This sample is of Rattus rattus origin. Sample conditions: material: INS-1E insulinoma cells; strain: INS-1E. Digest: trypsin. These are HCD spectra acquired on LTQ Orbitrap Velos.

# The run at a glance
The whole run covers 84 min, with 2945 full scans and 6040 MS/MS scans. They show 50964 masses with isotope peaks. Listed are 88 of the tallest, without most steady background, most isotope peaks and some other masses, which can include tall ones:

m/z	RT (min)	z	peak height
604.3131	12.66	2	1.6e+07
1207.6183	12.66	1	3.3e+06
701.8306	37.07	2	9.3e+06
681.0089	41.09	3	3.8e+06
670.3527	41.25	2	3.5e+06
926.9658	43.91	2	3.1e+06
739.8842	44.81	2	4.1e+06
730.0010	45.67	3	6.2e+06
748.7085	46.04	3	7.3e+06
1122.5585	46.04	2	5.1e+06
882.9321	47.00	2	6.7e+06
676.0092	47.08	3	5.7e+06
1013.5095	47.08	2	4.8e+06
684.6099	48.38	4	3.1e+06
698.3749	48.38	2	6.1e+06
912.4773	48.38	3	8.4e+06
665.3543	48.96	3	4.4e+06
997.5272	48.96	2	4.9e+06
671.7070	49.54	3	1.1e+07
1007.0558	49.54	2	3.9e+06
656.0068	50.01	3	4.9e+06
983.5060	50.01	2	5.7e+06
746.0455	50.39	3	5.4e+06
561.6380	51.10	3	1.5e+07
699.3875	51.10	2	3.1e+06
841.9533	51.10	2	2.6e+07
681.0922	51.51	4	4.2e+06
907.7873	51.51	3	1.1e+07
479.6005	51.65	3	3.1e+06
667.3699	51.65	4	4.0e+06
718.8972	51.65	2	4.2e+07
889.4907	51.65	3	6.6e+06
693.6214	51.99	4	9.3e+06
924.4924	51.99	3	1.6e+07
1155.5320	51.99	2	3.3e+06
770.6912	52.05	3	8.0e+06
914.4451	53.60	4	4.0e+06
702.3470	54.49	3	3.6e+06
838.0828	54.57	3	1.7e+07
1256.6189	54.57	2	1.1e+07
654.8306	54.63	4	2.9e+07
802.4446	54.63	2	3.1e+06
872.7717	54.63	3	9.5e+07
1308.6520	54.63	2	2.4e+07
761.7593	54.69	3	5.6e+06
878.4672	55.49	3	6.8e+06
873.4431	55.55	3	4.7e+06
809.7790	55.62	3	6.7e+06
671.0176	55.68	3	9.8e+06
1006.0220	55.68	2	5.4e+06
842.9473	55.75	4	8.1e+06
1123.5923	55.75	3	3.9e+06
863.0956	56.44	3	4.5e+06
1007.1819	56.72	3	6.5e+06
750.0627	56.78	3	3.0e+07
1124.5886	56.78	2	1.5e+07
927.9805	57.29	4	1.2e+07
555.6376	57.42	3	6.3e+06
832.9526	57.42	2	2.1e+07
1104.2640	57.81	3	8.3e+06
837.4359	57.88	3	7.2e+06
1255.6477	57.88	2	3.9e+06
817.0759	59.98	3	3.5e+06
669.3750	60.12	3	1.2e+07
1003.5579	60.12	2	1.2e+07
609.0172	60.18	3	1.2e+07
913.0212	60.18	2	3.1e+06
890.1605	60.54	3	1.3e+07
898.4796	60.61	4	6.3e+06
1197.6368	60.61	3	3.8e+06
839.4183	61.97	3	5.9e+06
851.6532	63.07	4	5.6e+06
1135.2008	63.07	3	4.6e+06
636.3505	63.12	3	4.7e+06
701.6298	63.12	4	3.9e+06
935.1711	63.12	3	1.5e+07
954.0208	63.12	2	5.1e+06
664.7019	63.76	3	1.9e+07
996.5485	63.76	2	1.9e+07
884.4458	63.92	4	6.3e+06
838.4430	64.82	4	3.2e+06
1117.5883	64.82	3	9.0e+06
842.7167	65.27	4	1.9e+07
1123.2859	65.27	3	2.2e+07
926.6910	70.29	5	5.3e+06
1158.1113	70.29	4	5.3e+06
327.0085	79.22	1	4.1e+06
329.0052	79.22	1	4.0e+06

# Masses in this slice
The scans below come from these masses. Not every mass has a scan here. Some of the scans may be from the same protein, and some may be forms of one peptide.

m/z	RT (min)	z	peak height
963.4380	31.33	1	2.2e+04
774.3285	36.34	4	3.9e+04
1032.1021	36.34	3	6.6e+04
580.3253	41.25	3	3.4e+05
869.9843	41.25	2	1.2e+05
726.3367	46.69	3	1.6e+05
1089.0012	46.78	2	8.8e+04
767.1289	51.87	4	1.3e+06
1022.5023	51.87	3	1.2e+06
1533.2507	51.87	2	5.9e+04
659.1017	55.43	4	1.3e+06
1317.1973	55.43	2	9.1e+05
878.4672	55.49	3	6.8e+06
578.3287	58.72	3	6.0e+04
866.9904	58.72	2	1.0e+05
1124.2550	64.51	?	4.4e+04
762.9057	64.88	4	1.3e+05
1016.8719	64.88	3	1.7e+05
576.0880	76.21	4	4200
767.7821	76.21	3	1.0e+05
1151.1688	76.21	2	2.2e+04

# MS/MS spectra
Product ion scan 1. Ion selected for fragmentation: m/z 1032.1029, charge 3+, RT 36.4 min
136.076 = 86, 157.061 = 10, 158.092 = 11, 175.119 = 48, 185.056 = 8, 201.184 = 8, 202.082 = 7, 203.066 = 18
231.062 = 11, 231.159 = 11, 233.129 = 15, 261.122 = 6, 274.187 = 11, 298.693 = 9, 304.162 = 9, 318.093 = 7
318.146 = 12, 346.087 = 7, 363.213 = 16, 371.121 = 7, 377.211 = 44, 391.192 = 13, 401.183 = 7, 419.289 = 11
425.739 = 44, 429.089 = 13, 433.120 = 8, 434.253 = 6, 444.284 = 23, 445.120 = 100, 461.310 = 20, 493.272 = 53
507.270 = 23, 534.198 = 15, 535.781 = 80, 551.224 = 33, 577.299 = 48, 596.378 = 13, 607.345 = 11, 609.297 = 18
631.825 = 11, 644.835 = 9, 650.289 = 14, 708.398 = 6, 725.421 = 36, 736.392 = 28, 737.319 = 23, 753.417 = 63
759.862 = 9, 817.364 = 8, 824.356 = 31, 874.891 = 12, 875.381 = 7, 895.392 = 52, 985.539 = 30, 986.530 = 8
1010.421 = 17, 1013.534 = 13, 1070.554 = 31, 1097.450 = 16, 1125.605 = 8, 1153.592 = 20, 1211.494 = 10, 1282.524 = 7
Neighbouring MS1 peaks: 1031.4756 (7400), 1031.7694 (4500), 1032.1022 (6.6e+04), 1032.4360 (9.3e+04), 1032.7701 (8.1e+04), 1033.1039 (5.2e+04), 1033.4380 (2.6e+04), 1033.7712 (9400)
Possible identities:
  [+304.2054]-RYEPYGM[+15.9949]YSDDDANSDASSVC[+57.0215]SER (prob. 99%)
Annotated peaks:
  136.076 imm. Y
  158.092 y1-NH3
  175.119 y1
  185.056 int. SD-H2O
  202.082 int. NS
  203.066 int. SD
  231.062 int. DD
  231.159 b1^2
  233.129 int. PY-CO
  261.122 int. PY
  304.162 y2
  318.093 int. SDD
  318.146 int. PYG
  346.087 int. DDD
  377.211 b3^2
  391.192 y3
  425.739 b4^2
  433.120 int. SDDD
  461.310 b1
  507.270 b5^2
  534.198 y4-NH3
  535.781 b6^2
  551.224 y4
  596.378 a2
  607.345 b2-NH3
  609.297 b7^2
  650.289 y5
  725.421 a3
  736.392 b3-NH3
  737.319 y6
  753.417 b3
  824.356 y7
  895.392 y8
  985.539 a5
  986.530 a5+i
  1010.421 y9
  1013.534 b5
  1070.554 b6
  1097.450 y10
  1153.592 b7-CH4SO
  1211.494 y11
  1282.524 y12

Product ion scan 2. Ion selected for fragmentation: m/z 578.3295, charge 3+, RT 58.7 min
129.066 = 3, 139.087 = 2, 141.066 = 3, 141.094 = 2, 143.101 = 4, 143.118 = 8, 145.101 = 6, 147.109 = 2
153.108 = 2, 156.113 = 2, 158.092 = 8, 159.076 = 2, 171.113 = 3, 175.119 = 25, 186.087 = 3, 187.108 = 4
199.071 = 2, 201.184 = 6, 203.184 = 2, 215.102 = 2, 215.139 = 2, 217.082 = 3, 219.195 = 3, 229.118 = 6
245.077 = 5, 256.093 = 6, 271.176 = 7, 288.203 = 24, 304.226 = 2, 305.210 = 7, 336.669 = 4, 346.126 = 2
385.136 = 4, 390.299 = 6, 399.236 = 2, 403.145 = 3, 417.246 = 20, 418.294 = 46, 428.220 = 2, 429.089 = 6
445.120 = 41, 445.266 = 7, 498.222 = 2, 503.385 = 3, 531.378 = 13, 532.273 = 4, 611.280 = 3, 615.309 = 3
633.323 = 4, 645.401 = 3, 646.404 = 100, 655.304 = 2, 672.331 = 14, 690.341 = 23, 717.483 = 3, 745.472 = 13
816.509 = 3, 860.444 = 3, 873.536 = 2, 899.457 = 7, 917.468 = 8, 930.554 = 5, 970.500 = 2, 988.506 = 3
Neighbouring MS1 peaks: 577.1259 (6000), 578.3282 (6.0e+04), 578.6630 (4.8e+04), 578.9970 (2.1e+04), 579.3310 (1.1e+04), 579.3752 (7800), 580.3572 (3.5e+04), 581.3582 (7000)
Possible identities:
  [+304.2054]-LLDVAGGLGTDELR (prob. 99%)
Annotated peaks:
  129.066 int. AG
  141.066 int. GT-H2O
  143.118 int. VA-CO
  158.092 y1-NH3
  159.076 int. GT
  171.113 int. VA
  175.119 y1
  186.087 int. AGG
  187.108 int. DV-CO
  199.071 int. TD-H2O
  215.102 int. DV
  217.082 int. TD
  229.118 int. LD
  245.077 int. DE
  271.176 y2-NH3
  288.203 y2
  305.210 tag ion
  336.669 y6-H2O^2
  346.126 int. TDE
  390.299 a1
  399.236 y3-H2O
  403.145 int. GTDE
  417.246 y3
  418.294 b1
  503.385 a2
  531.378 b2
  532.273 y4
  615.309 y5-H2O
  633.323 y5
  646.404 b3
  672.331 y6-H2O
  690.341 y6
  717.483 a4
  745.472 b4
  816.509 b5
  860.444 y8
  873.536 b6
  899.457 y9-H2O
  917.468 y9
  930.554 b7
  970.500 y10-H2O
  988.506 y10

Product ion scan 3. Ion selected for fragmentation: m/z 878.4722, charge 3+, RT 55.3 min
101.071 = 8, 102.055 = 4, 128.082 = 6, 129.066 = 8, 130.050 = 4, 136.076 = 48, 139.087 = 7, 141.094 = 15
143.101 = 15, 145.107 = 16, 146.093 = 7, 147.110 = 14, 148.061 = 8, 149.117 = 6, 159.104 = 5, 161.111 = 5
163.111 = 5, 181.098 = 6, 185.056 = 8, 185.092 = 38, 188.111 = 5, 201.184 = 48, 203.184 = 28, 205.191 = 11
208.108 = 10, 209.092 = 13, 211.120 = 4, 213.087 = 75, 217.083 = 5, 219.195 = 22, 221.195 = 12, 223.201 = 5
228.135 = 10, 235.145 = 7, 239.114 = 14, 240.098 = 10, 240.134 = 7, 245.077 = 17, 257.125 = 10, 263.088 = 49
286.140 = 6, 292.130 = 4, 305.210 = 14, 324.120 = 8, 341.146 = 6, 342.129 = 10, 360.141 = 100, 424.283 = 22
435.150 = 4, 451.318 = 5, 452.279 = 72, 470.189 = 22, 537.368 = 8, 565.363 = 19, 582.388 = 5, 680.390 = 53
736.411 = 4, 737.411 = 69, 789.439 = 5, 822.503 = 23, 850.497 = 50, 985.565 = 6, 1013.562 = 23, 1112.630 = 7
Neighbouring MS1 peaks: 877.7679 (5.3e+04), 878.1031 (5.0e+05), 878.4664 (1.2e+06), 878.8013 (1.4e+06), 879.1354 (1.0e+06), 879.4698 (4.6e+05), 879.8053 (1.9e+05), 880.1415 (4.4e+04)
Possible identities:
  [+304.2054]-FLDGIYVSEK[+304.2054]GTVQQPDE (prob. 90%)
Annotated peaks:
  101.071 imm. Q
  102.055 imm. E
  130.050 y1-H2O
  136.076 imm. Y
  148.061 y1
  185.092 int. PD-CO
  213.087 int. PD
  217.083 int. SE
  228.135 int. VQ
  245.077 y2-H2O
  257.125 int. QQ
  263.088 y2
  286.140 int. LDG
  305.210 tag ion
  341.146 int. QPD
  342.129 y3-H2O
  360.141 y3
  424.283 a1
  452.279 b1
  470.189 y4-H2O
  537.368 a2
  565.363 b2
  680.390 b3
  737.411 b4
  822.503 a5
  850.497 b5
  985.565 a6
  1013.562 b6
  1112.630 b7

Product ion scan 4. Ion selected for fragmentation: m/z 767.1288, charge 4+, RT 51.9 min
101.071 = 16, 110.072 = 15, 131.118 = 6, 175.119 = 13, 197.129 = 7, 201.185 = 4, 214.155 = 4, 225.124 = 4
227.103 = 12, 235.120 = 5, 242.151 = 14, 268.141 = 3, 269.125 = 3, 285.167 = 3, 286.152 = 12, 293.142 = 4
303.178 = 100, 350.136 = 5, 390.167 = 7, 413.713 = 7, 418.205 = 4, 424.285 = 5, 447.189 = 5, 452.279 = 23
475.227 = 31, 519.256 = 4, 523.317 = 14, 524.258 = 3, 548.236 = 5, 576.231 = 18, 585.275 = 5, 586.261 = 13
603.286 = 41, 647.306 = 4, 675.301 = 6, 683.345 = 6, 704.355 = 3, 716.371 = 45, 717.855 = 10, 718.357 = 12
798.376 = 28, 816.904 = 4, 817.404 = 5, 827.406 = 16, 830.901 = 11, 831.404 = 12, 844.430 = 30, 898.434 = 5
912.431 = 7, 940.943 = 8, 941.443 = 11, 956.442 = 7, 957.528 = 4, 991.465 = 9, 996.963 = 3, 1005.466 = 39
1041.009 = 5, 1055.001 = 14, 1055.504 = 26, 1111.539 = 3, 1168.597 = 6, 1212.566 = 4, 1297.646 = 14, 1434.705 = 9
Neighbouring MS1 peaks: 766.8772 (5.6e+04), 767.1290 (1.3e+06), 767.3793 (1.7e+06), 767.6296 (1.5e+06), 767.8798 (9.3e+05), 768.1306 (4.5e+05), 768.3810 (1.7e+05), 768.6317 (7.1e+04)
Possible identities:
  [+304.2054]-FAC[+57.0215]N[+0.9840]GTVIEHPEYGEVIQLQGDQR (prob. 99%)
Annotated peaks:
  101.071 imm. Q
  110.072 imm. H
  175.119 y1
  214.155 int. IQ-CO
  227.103 int. PE
  235.120 int. HP
  242.151 int. IQ
  285.167 y2-H2O
  286.152 y2-NH3
  293.142 y5-H2O^2
  303.178 y2
  350.136 int. EYG
  390.167 int. PEY
  413.713 y7-H2O^2
  418.205 y3
  424.285 a1
  447.189 int. PEYG
  452.279 b1
  475.227 y4
  523.317 b2
  576.231 int. PEYGE
  585.275 y5-H2O
  586.261 y5-NH3
  603.286 y5
  675.301 int. PEYGEV
  683.345 b3
  716.371 y6
  717.855 b10^2
  718.357 b10^2+i
  798.376 b4
  827.406 y7-NH3
  830.901 b12^2
  831.404 b12^2+i
  844.430 y7
  912.431 b13^2
  940.943 b14^2
  941.443 b14^2+i
  956.442 b6
  996.963 b15-NH3^2
  1005.466 b15^2
  1055.001 b16^2
  1055.504 b7
  1111.539 b17^2
  1168.597 b8
  1297.646 b9
  1434.705 b10

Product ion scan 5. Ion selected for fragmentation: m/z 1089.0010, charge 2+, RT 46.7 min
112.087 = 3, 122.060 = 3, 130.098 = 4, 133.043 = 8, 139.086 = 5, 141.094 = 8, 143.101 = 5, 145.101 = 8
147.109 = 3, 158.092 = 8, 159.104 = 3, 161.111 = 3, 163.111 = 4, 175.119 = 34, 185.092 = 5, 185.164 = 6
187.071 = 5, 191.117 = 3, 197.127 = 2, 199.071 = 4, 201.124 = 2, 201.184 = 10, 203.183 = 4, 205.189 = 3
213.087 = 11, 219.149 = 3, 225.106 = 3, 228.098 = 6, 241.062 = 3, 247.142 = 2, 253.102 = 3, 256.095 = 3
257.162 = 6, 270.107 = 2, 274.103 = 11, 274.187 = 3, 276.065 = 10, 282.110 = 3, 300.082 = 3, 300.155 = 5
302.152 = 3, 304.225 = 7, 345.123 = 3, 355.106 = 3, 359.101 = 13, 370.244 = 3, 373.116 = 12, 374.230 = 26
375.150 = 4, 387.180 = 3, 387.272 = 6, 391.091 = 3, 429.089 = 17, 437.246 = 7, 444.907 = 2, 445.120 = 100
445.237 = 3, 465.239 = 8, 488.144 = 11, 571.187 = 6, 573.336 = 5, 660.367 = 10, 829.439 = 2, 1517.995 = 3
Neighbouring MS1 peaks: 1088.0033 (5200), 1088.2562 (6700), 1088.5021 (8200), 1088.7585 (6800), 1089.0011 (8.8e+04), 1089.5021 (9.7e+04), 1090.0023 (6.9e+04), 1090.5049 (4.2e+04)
Possible identities:
  [+304.2054]-C[+57.0215]PDC[+57.0215]DM[+15.9949]AFVTSGELVR (prob. 90%)
Annotated peaks:
  112.087 imm. R-NH3
  133.043 imm. C(cam)
  158.092 y1-NH3
  175.119 y1
  257.162 y2-NH3
  274.187 y2
  370.244 y3-NH3
  387.272 y3
  437.246 a1
  465.239 b1
  573.336 y5
  660.367 y6

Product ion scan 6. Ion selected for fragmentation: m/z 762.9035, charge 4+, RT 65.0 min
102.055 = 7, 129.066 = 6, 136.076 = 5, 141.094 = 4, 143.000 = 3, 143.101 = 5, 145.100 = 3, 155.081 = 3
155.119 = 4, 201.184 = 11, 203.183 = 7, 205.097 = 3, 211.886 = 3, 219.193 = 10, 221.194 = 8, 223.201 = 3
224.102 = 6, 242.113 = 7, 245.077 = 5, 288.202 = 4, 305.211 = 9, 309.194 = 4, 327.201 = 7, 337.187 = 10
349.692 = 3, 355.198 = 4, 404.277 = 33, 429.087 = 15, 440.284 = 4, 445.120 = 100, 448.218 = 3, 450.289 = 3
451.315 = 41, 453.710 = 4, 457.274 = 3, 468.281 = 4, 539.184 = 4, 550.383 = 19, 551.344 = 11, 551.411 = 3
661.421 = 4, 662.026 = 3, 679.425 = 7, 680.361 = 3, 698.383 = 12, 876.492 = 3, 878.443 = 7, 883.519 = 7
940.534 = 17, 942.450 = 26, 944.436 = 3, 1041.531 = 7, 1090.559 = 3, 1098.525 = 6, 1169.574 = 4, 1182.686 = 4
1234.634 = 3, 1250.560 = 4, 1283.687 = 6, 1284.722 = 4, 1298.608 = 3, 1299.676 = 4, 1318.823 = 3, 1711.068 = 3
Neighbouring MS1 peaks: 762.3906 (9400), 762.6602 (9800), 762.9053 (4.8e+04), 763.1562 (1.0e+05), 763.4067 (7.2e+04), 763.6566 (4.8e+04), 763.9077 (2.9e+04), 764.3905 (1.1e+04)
Possible identities:
  [+304.2054]-VFM[+15.9949]EDVGAEPGSILTELGGFEVK[+304.2054] (prob. 99%)
Annotated peaks:
  102.055 imm. E
  224.102 int. PGS-H2O
  242.113 int. PGS
  305.211 tag ion
  355.198 int. PGSI
  404.277 b1
  451.315 y1
  468.281 int. PGSIL
  539.184 int. FM[+15.9949]ED
  550.383 y2
  551.344 b2
  661.421 y3-H2O
  679.425 y3
  680.361 b3-H2O
  698.383 b3
  878.443 b5-CH4SO
  883.519 y5
  940.534 y6
  942.450 b5
  1041.531 b6
  1098.525 b7
  1169.574 b8
  1234.634 b9-CH4SO
  1283.687 y9
  1298.608 b9

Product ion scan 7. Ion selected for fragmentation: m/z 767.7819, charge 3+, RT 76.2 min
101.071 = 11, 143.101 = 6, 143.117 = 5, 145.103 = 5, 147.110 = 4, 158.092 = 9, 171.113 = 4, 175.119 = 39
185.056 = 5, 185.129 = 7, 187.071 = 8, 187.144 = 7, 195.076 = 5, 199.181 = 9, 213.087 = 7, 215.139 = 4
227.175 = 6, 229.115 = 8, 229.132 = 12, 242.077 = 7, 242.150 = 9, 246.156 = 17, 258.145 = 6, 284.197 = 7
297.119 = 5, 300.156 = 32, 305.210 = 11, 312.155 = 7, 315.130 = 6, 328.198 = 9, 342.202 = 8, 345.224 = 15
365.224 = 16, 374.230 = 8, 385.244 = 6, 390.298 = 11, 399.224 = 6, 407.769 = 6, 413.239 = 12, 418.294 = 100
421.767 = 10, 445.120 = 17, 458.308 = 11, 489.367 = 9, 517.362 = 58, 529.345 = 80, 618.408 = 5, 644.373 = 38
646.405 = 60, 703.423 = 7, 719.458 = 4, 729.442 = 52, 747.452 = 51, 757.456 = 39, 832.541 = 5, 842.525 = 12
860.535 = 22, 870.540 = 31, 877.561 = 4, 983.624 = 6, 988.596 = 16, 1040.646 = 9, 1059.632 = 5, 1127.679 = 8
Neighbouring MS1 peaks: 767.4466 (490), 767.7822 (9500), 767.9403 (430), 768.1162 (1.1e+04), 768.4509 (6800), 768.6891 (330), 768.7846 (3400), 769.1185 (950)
Possible identities:
  [+304.2054]-LVETLQADSGLLLDALVAR (prob. 99%)
Annotated peaks:
  101.071 imm. Q
  143.117 int. GL-CO
  158.092 y1-NH3
  171.113 int. GL
  175.119 y1
  185.129 int. AL
  187.071 int. AD
  187.144 int. TL-CO
  199.181 int. LL-CO
  215.139 int. TL
  227.175 int. LL
  229.115 int. VE
  229.132 y2-NH3
  242.150 int. LQ
  246.156 y2
  258.145 int. SGL
  284.197 int. GLL
  300.156 int. LDA
  305.210 tag ion
  315.130 int. QAD
  328.198 y3-NH3
  342.202 int. LLD
  345.224 y3
  390.298 a1
  399.224 int. DALV
  413.239 int. LLDA
  418.294 b1
  458.308 y4
  489.367 a2
  517.362 b2
  529.345 y5
  618.408 a3
  644.373 y6
  646.405 b3
  719.458 a4
  729.442 b4-H2O
  747.452 b4
  757.456 y7
  832.541 a5
  842.525 b5-H2O
  860.535 b5
  870.540 y8
  983.624 y9
  988.596 b6
  1040.646 y10
  1059.632 b7
  1127.679 y11

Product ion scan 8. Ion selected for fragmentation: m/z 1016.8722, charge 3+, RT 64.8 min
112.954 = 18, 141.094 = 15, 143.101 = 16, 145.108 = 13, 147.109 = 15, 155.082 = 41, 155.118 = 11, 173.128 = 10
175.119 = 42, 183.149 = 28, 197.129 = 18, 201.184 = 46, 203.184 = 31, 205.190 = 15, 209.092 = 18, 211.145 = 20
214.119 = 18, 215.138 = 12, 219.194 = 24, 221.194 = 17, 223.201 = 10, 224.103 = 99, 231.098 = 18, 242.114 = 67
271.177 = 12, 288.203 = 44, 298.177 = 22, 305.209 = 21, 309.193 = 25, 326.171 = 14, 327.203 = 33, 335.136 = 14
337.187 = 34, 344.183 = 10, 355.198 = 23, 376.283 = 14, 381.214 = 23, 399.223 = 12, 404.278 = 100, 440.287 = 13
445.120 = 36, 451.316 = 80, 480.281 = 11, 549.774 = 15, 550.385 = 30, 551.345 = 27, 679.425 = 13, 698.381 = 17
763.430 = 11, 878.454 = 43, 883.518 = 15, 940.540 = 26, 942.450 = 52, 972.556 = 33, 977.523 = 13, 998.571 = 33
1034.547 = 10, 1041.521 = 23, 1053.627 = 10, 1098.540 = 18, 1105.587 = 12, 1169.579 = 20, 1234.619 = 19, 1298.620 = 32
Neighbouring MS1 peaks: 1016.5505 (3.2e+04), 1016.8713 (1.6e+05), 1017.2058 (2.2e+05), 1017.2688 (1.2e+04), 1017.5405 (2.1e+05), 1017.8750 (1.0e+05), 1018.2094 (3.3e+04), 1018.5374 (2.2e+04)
The same neutral mass as scan 6, in a different charge state and at about the same time. Recurring here: that scan's b7, b8, b9, y1, y2, y3, y5 and y6.
Possible identities:
  [+304.2054]-VFM[+15.9949]EDVGAEPGSILTELGGFEVK[+304.2054] (prob. 99%)
Annotated peaks:
  224.103 int. PGS-H2O
  242.114 int. PGS
  305.209 tag ion
  326.171 int. LTE-H2O
  344.183 int. LTE
  355.198 int. PGSI
  376.283 a1
  404.278 b1
  451.316 y1
  550.385 y2
  551.345 b2
  679.425 y3
  698.381 b3
  763.430 b4-CH4SO
  878.454 b5-CH4SO
  883.518 y5
  940.540 y6
  942.450 b5
  977.523 b6-CH4SO
  1034.547 b7-CH4SO
  1041.521 b6
  1053.627 y7
  1098.540 b7
  1105.587 b8-CH4SO
  1169.579 b8
  1234.619 b9-CH4SO
  1298.620 b9

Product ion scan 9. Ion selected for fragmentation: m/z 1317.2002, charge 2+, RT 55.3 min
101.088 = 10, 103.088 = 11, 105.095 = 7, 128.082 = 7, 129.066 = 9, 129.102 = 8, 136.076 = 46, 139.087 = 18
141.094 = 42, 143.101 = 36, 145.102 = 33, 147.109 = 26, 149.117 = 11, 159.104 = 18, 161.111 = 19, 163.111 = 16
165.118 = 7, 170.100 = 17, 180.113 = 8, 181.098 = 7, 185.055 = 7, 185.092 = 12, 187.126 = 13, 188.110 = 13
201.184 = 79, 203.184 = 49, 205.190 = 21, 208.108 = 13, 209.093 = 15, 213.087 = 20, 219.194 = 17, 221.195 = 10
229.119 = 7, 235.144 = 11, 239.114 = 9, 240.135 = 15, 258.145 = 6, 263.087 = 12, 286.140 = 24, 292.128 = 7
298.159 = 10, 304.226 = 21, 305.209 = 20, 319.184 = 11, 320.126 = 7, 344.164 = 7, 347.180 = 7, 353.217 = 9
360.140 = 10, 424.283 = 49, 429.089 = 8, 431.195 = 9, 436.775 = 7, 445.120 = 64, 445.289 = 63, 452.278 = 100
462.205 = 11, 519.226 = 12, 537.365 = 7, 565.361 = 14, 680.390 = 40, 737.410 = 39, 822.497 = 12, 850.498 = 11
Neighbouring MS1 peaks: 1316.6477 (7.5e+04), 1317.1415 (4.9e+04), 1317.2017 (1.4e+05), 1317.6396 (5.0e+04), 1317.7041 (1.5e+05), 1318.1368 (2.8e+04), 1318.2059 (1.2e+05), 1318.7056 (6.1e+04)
Same neutral mass as scan 3, in a different charge state and at about the same time. Shared peaks include that scan's b1, b2, b3, b4, b5, y2 and y3.
Possible identities:
  [+304.2054]-FLDGIYVSEK[+304.2054]GTVQQPDE (prob. 90%)
Annotated peaks:
  136.076 imm. Y
  240.135 int. GTV-H2O
  258.145 int. GTV
  263.087 y2
  286.140 int. LDG
  305.209 tag ion
  360.140 y3
  424.283 a1
  452.278 b1
  537.365 a2
  565.361 b2
  680.390 b3
  737.410 b4
  822.497 a5
  850.498 b5

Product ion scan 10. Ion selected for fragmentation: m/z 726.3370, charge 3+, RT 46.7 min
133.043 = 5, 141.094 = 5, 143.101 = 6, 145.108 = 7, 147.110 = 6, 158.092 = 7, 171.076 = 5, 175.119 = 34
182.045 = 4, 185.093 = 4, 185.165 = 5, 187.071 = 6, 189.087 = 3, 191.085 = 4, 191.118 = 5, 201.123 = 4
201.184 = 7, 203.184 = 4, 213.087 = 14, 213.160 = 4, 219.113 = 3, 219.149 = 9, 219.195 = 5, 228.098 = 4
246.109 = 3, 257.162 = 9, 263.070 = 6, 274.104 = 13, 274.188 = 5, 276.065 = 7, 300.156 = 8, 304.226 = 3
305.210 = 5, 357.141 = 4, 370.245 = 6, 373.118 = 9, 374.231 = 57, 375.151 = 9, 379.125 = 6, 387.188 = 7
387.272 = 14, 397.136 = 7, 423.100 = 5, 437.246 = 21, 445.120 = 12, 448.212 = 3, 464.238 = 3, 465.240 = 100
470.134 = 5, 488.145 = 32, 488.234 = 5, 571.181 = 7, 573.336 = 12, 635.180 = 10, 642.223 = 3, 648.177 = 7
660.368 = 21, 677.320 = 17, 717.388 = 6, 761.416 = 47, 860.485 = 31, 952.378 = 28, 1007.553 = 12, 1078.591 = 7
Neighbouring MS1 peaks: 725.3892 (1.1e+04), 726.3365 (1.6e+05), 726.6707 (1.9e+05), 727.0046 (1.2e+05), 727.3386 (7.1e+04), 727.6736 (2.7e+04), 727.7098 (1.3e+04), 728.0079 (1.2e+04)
Same neutral mass as scan 5, at another charge and at about the same time. Recurring here: scan 5's b1, y1, y2, y3, y5 and y6.
Possible identities:
  [+304.2054]-C[+57.0215]PDC[+57.0215]DM[+15.9949]AFVTSGELVR (prob. 99%)
Annotated peaks:
  133.043 imm. C(cam)
  158.092 y1-NH3
  171.076 int. TS-H2O
  175.119 y1
  185.093 int. PD-CO
  185.165 int. LV-CO
  187.071 int. GE
  189.087 int. TS
  191.118 int. AF-CO
  201.123 int. VT
  213.087 int. PD
  213.160 int. LV
  219.113 int. AF
  228.098 int. TSG-H2O
  246.109 int. TSG
  257.162 y2-NH3
  263.070 int. DM[+15.9949]
  274.104 int. SGE
  274.188 y2
  276.065 int. DC[+57.0215]
  300.156 int. GEL
  305.210 tag ion
  370.245 y3-NH3
  373.118 int. PDC[+57.0215]
  375.151 int. TSGE
  387.188 int. SGEL
  387.272 y3
  423.100 int. C[+57.0215]DM[+15.9949]
  437.246 a1
  465.240 b1
  488.145 int. PDC[+57.0215]D
  573.336 y5
  635.180 int. PDC[+57.0215]DM[+15.9949]
  660.368 y6
  677.320 b3
  761.416 y7
  860.485 y8
  952.378 b5
  1007.553 y9
  1078.591 y10

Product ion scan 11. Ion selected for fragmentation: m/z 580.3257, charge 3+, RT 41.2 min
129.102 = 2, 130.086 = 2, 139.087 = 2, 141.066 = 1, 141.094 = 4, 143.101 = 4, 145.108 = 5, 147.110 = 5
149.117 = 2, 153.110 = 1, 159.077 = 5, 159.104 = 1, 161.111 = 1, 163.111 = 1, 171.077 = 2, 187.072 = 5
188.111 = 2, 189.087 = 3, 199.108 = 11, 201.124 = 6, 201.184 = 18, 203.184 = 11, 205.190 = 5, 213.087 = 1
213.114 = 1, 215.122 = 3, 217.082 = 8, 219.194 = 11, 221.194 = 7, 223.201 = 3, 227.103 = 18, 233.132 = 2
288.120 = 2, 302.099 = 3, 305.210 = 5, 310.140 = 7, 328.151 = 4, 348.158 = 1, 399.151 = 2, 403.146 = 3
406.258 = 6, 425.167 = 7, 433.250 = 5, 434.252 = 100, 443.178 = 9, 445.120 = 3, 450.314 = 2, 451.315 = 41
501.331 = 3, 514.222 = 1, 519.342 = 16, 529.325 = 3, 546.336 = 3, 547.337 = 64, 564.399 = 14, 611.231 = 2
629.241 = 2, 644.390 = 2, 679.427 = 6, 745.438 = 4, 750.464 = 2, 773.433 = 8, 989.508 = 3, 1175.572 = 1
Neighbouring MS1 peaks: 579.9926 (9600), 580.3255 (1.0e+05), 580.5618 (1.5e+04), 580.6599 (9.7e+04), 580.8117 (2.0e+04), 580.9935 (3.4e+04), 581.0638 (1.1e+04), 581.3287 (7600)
Possible identities:
  [+304.2054]-ELPETDADLK[+304.2054] (prob. 99%)
Annotated peaks:
  159.077 int. DA-CO
  187.072 int. DA
  189.087 int. TD-CO
  199.108 int. PE-CO
  217.082 int. TD
  227.103 int. PE
  288.120 int. TDA
  302.099 int. DAD
  305.210 tag ion
  310.140 int. PET-H2O
  328.151 int. PET
  403.146 int. TDAD
  406.258 a1
  433.250 y5^2
  434.252 b1
  443.178 int. PETD
  451.315 y1
  519.342 a2
  529.325 b2-H2O
  547.337 b2
  564.399 y2
  629.241 int. PETDAD
  644.390 b3
  679.427 y3
  745.438 a4
  750.464 y4
  773.433 b4
  989.508 b6
  1175.572 b8

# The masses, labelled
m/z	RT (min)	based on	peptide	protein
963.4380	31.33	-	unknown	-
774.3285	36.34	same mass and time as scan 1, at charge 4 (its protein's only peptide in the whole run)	[+304.2054]-RYEPYGM[+15.9949]YSDDDANSDASSVC[+57.0215]SER	Clasp1 (rests on one peptide)
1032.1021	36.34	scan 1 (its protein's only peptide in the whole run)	[+304.2054]-RYEPYGM[+15.9949]YSDDDANSDASSVC[+57.0215]SER	Clasp1 (rests on one peptide)
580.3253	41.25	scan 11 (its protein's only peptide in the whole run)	[+304.2054]-ELPETDADLK[+304.2054]	Hpf1 (rests on one peptide)
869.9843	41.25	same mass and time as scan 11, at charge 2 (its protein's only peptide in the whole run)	[+304.2054]-ELPETDADLK[+304.2054]	Hpf1 (rests on one peptide)
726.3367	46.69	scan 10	[+304.2054]-C[+57.0215]PDC[+57.0215]DM[+15.9949]AFVTSGELVR	Ctcf
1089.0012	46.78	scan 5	[+304.2054]-C[+57.0215]PDC[+57.0215]DM[+15.9949]AFVTSGELVR	Ctcf
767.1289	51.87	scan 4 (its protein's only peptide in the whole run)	[+304.2054]-FAC[+57.0215]N[+0.9840]GTVIEHPEYGEVIQLQGDQR	Eif1 (rests on one peptide)
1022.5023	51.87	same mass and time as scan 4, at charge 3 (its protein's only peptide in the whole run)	[+304.2054]-FAC[+57.0215]N[+0.9840]GTVIEHPEYGEVIQLQGDQR	Eif1 (rests on one peptide)
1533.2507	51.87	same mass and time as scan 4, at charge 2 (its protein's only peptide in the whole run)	[+304.2054]-FAC[+57.0215]N[+0.9840]GTVIEHPEYGEVIQLQGDQR	Eif1 (rests on one peptide)
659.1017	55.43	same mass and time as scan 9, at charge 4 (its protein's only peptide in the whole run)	[+304.2054]-FLDGIYVSEK[+304.2054]GTVQQPDE	Rpl9 (rests on one peptide)
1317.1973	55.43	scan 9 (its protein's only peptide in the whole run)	[+304.2054]-FLDGIYVSEK[+304.2054]GTVQQPDE	Rpl9 (rests on one peptide)
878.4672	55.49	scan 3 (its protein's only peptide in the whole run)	[+304.2054]-FLDGIYVSEK[+304.2054]GTVQQPDE	Rpl9 (rests on one peptide)
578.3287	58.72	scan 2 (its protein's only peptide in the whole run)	[+304.2054]-LLDVAGGLGTDELR	Las1l (rests on one peptide)
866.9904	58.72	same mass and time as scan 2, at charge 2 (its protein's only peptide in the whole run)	[+304.2054]-LLDVAGGLGTDELR	Las1l (rests on one peptide)
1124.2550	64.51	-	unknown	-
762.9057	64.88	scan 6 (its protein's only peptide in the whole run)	[+304.2054]-VFM[+15.9949]EDVGAEPGSILTELGGFEVK[+304.2054]	Ubr5 (rests on one peptide)
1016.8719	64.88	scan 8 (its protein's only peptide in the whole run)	[+304.2054]-VFM[+15.9949]EDVGAEPGSILTELGGFEVK[+304.2054]	Ubr5 (rests on one peptide)
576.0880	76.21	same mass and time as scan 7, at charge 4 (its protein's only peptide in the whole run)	[+304.2054]-LVETLQADSGLLLDALVAR	Nol3 (rests on one peptide)
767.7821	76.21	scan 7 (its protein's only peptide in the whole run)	[+304.2054]-LVETLQADSGLLLDALVAR	Nol3 (rests on one peptide)
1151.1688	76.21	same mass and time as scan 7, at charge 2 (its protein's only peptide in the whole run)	[+304.2054]-LVETLQADSGLLLDALVAR	Nol3 (rests on one peptide)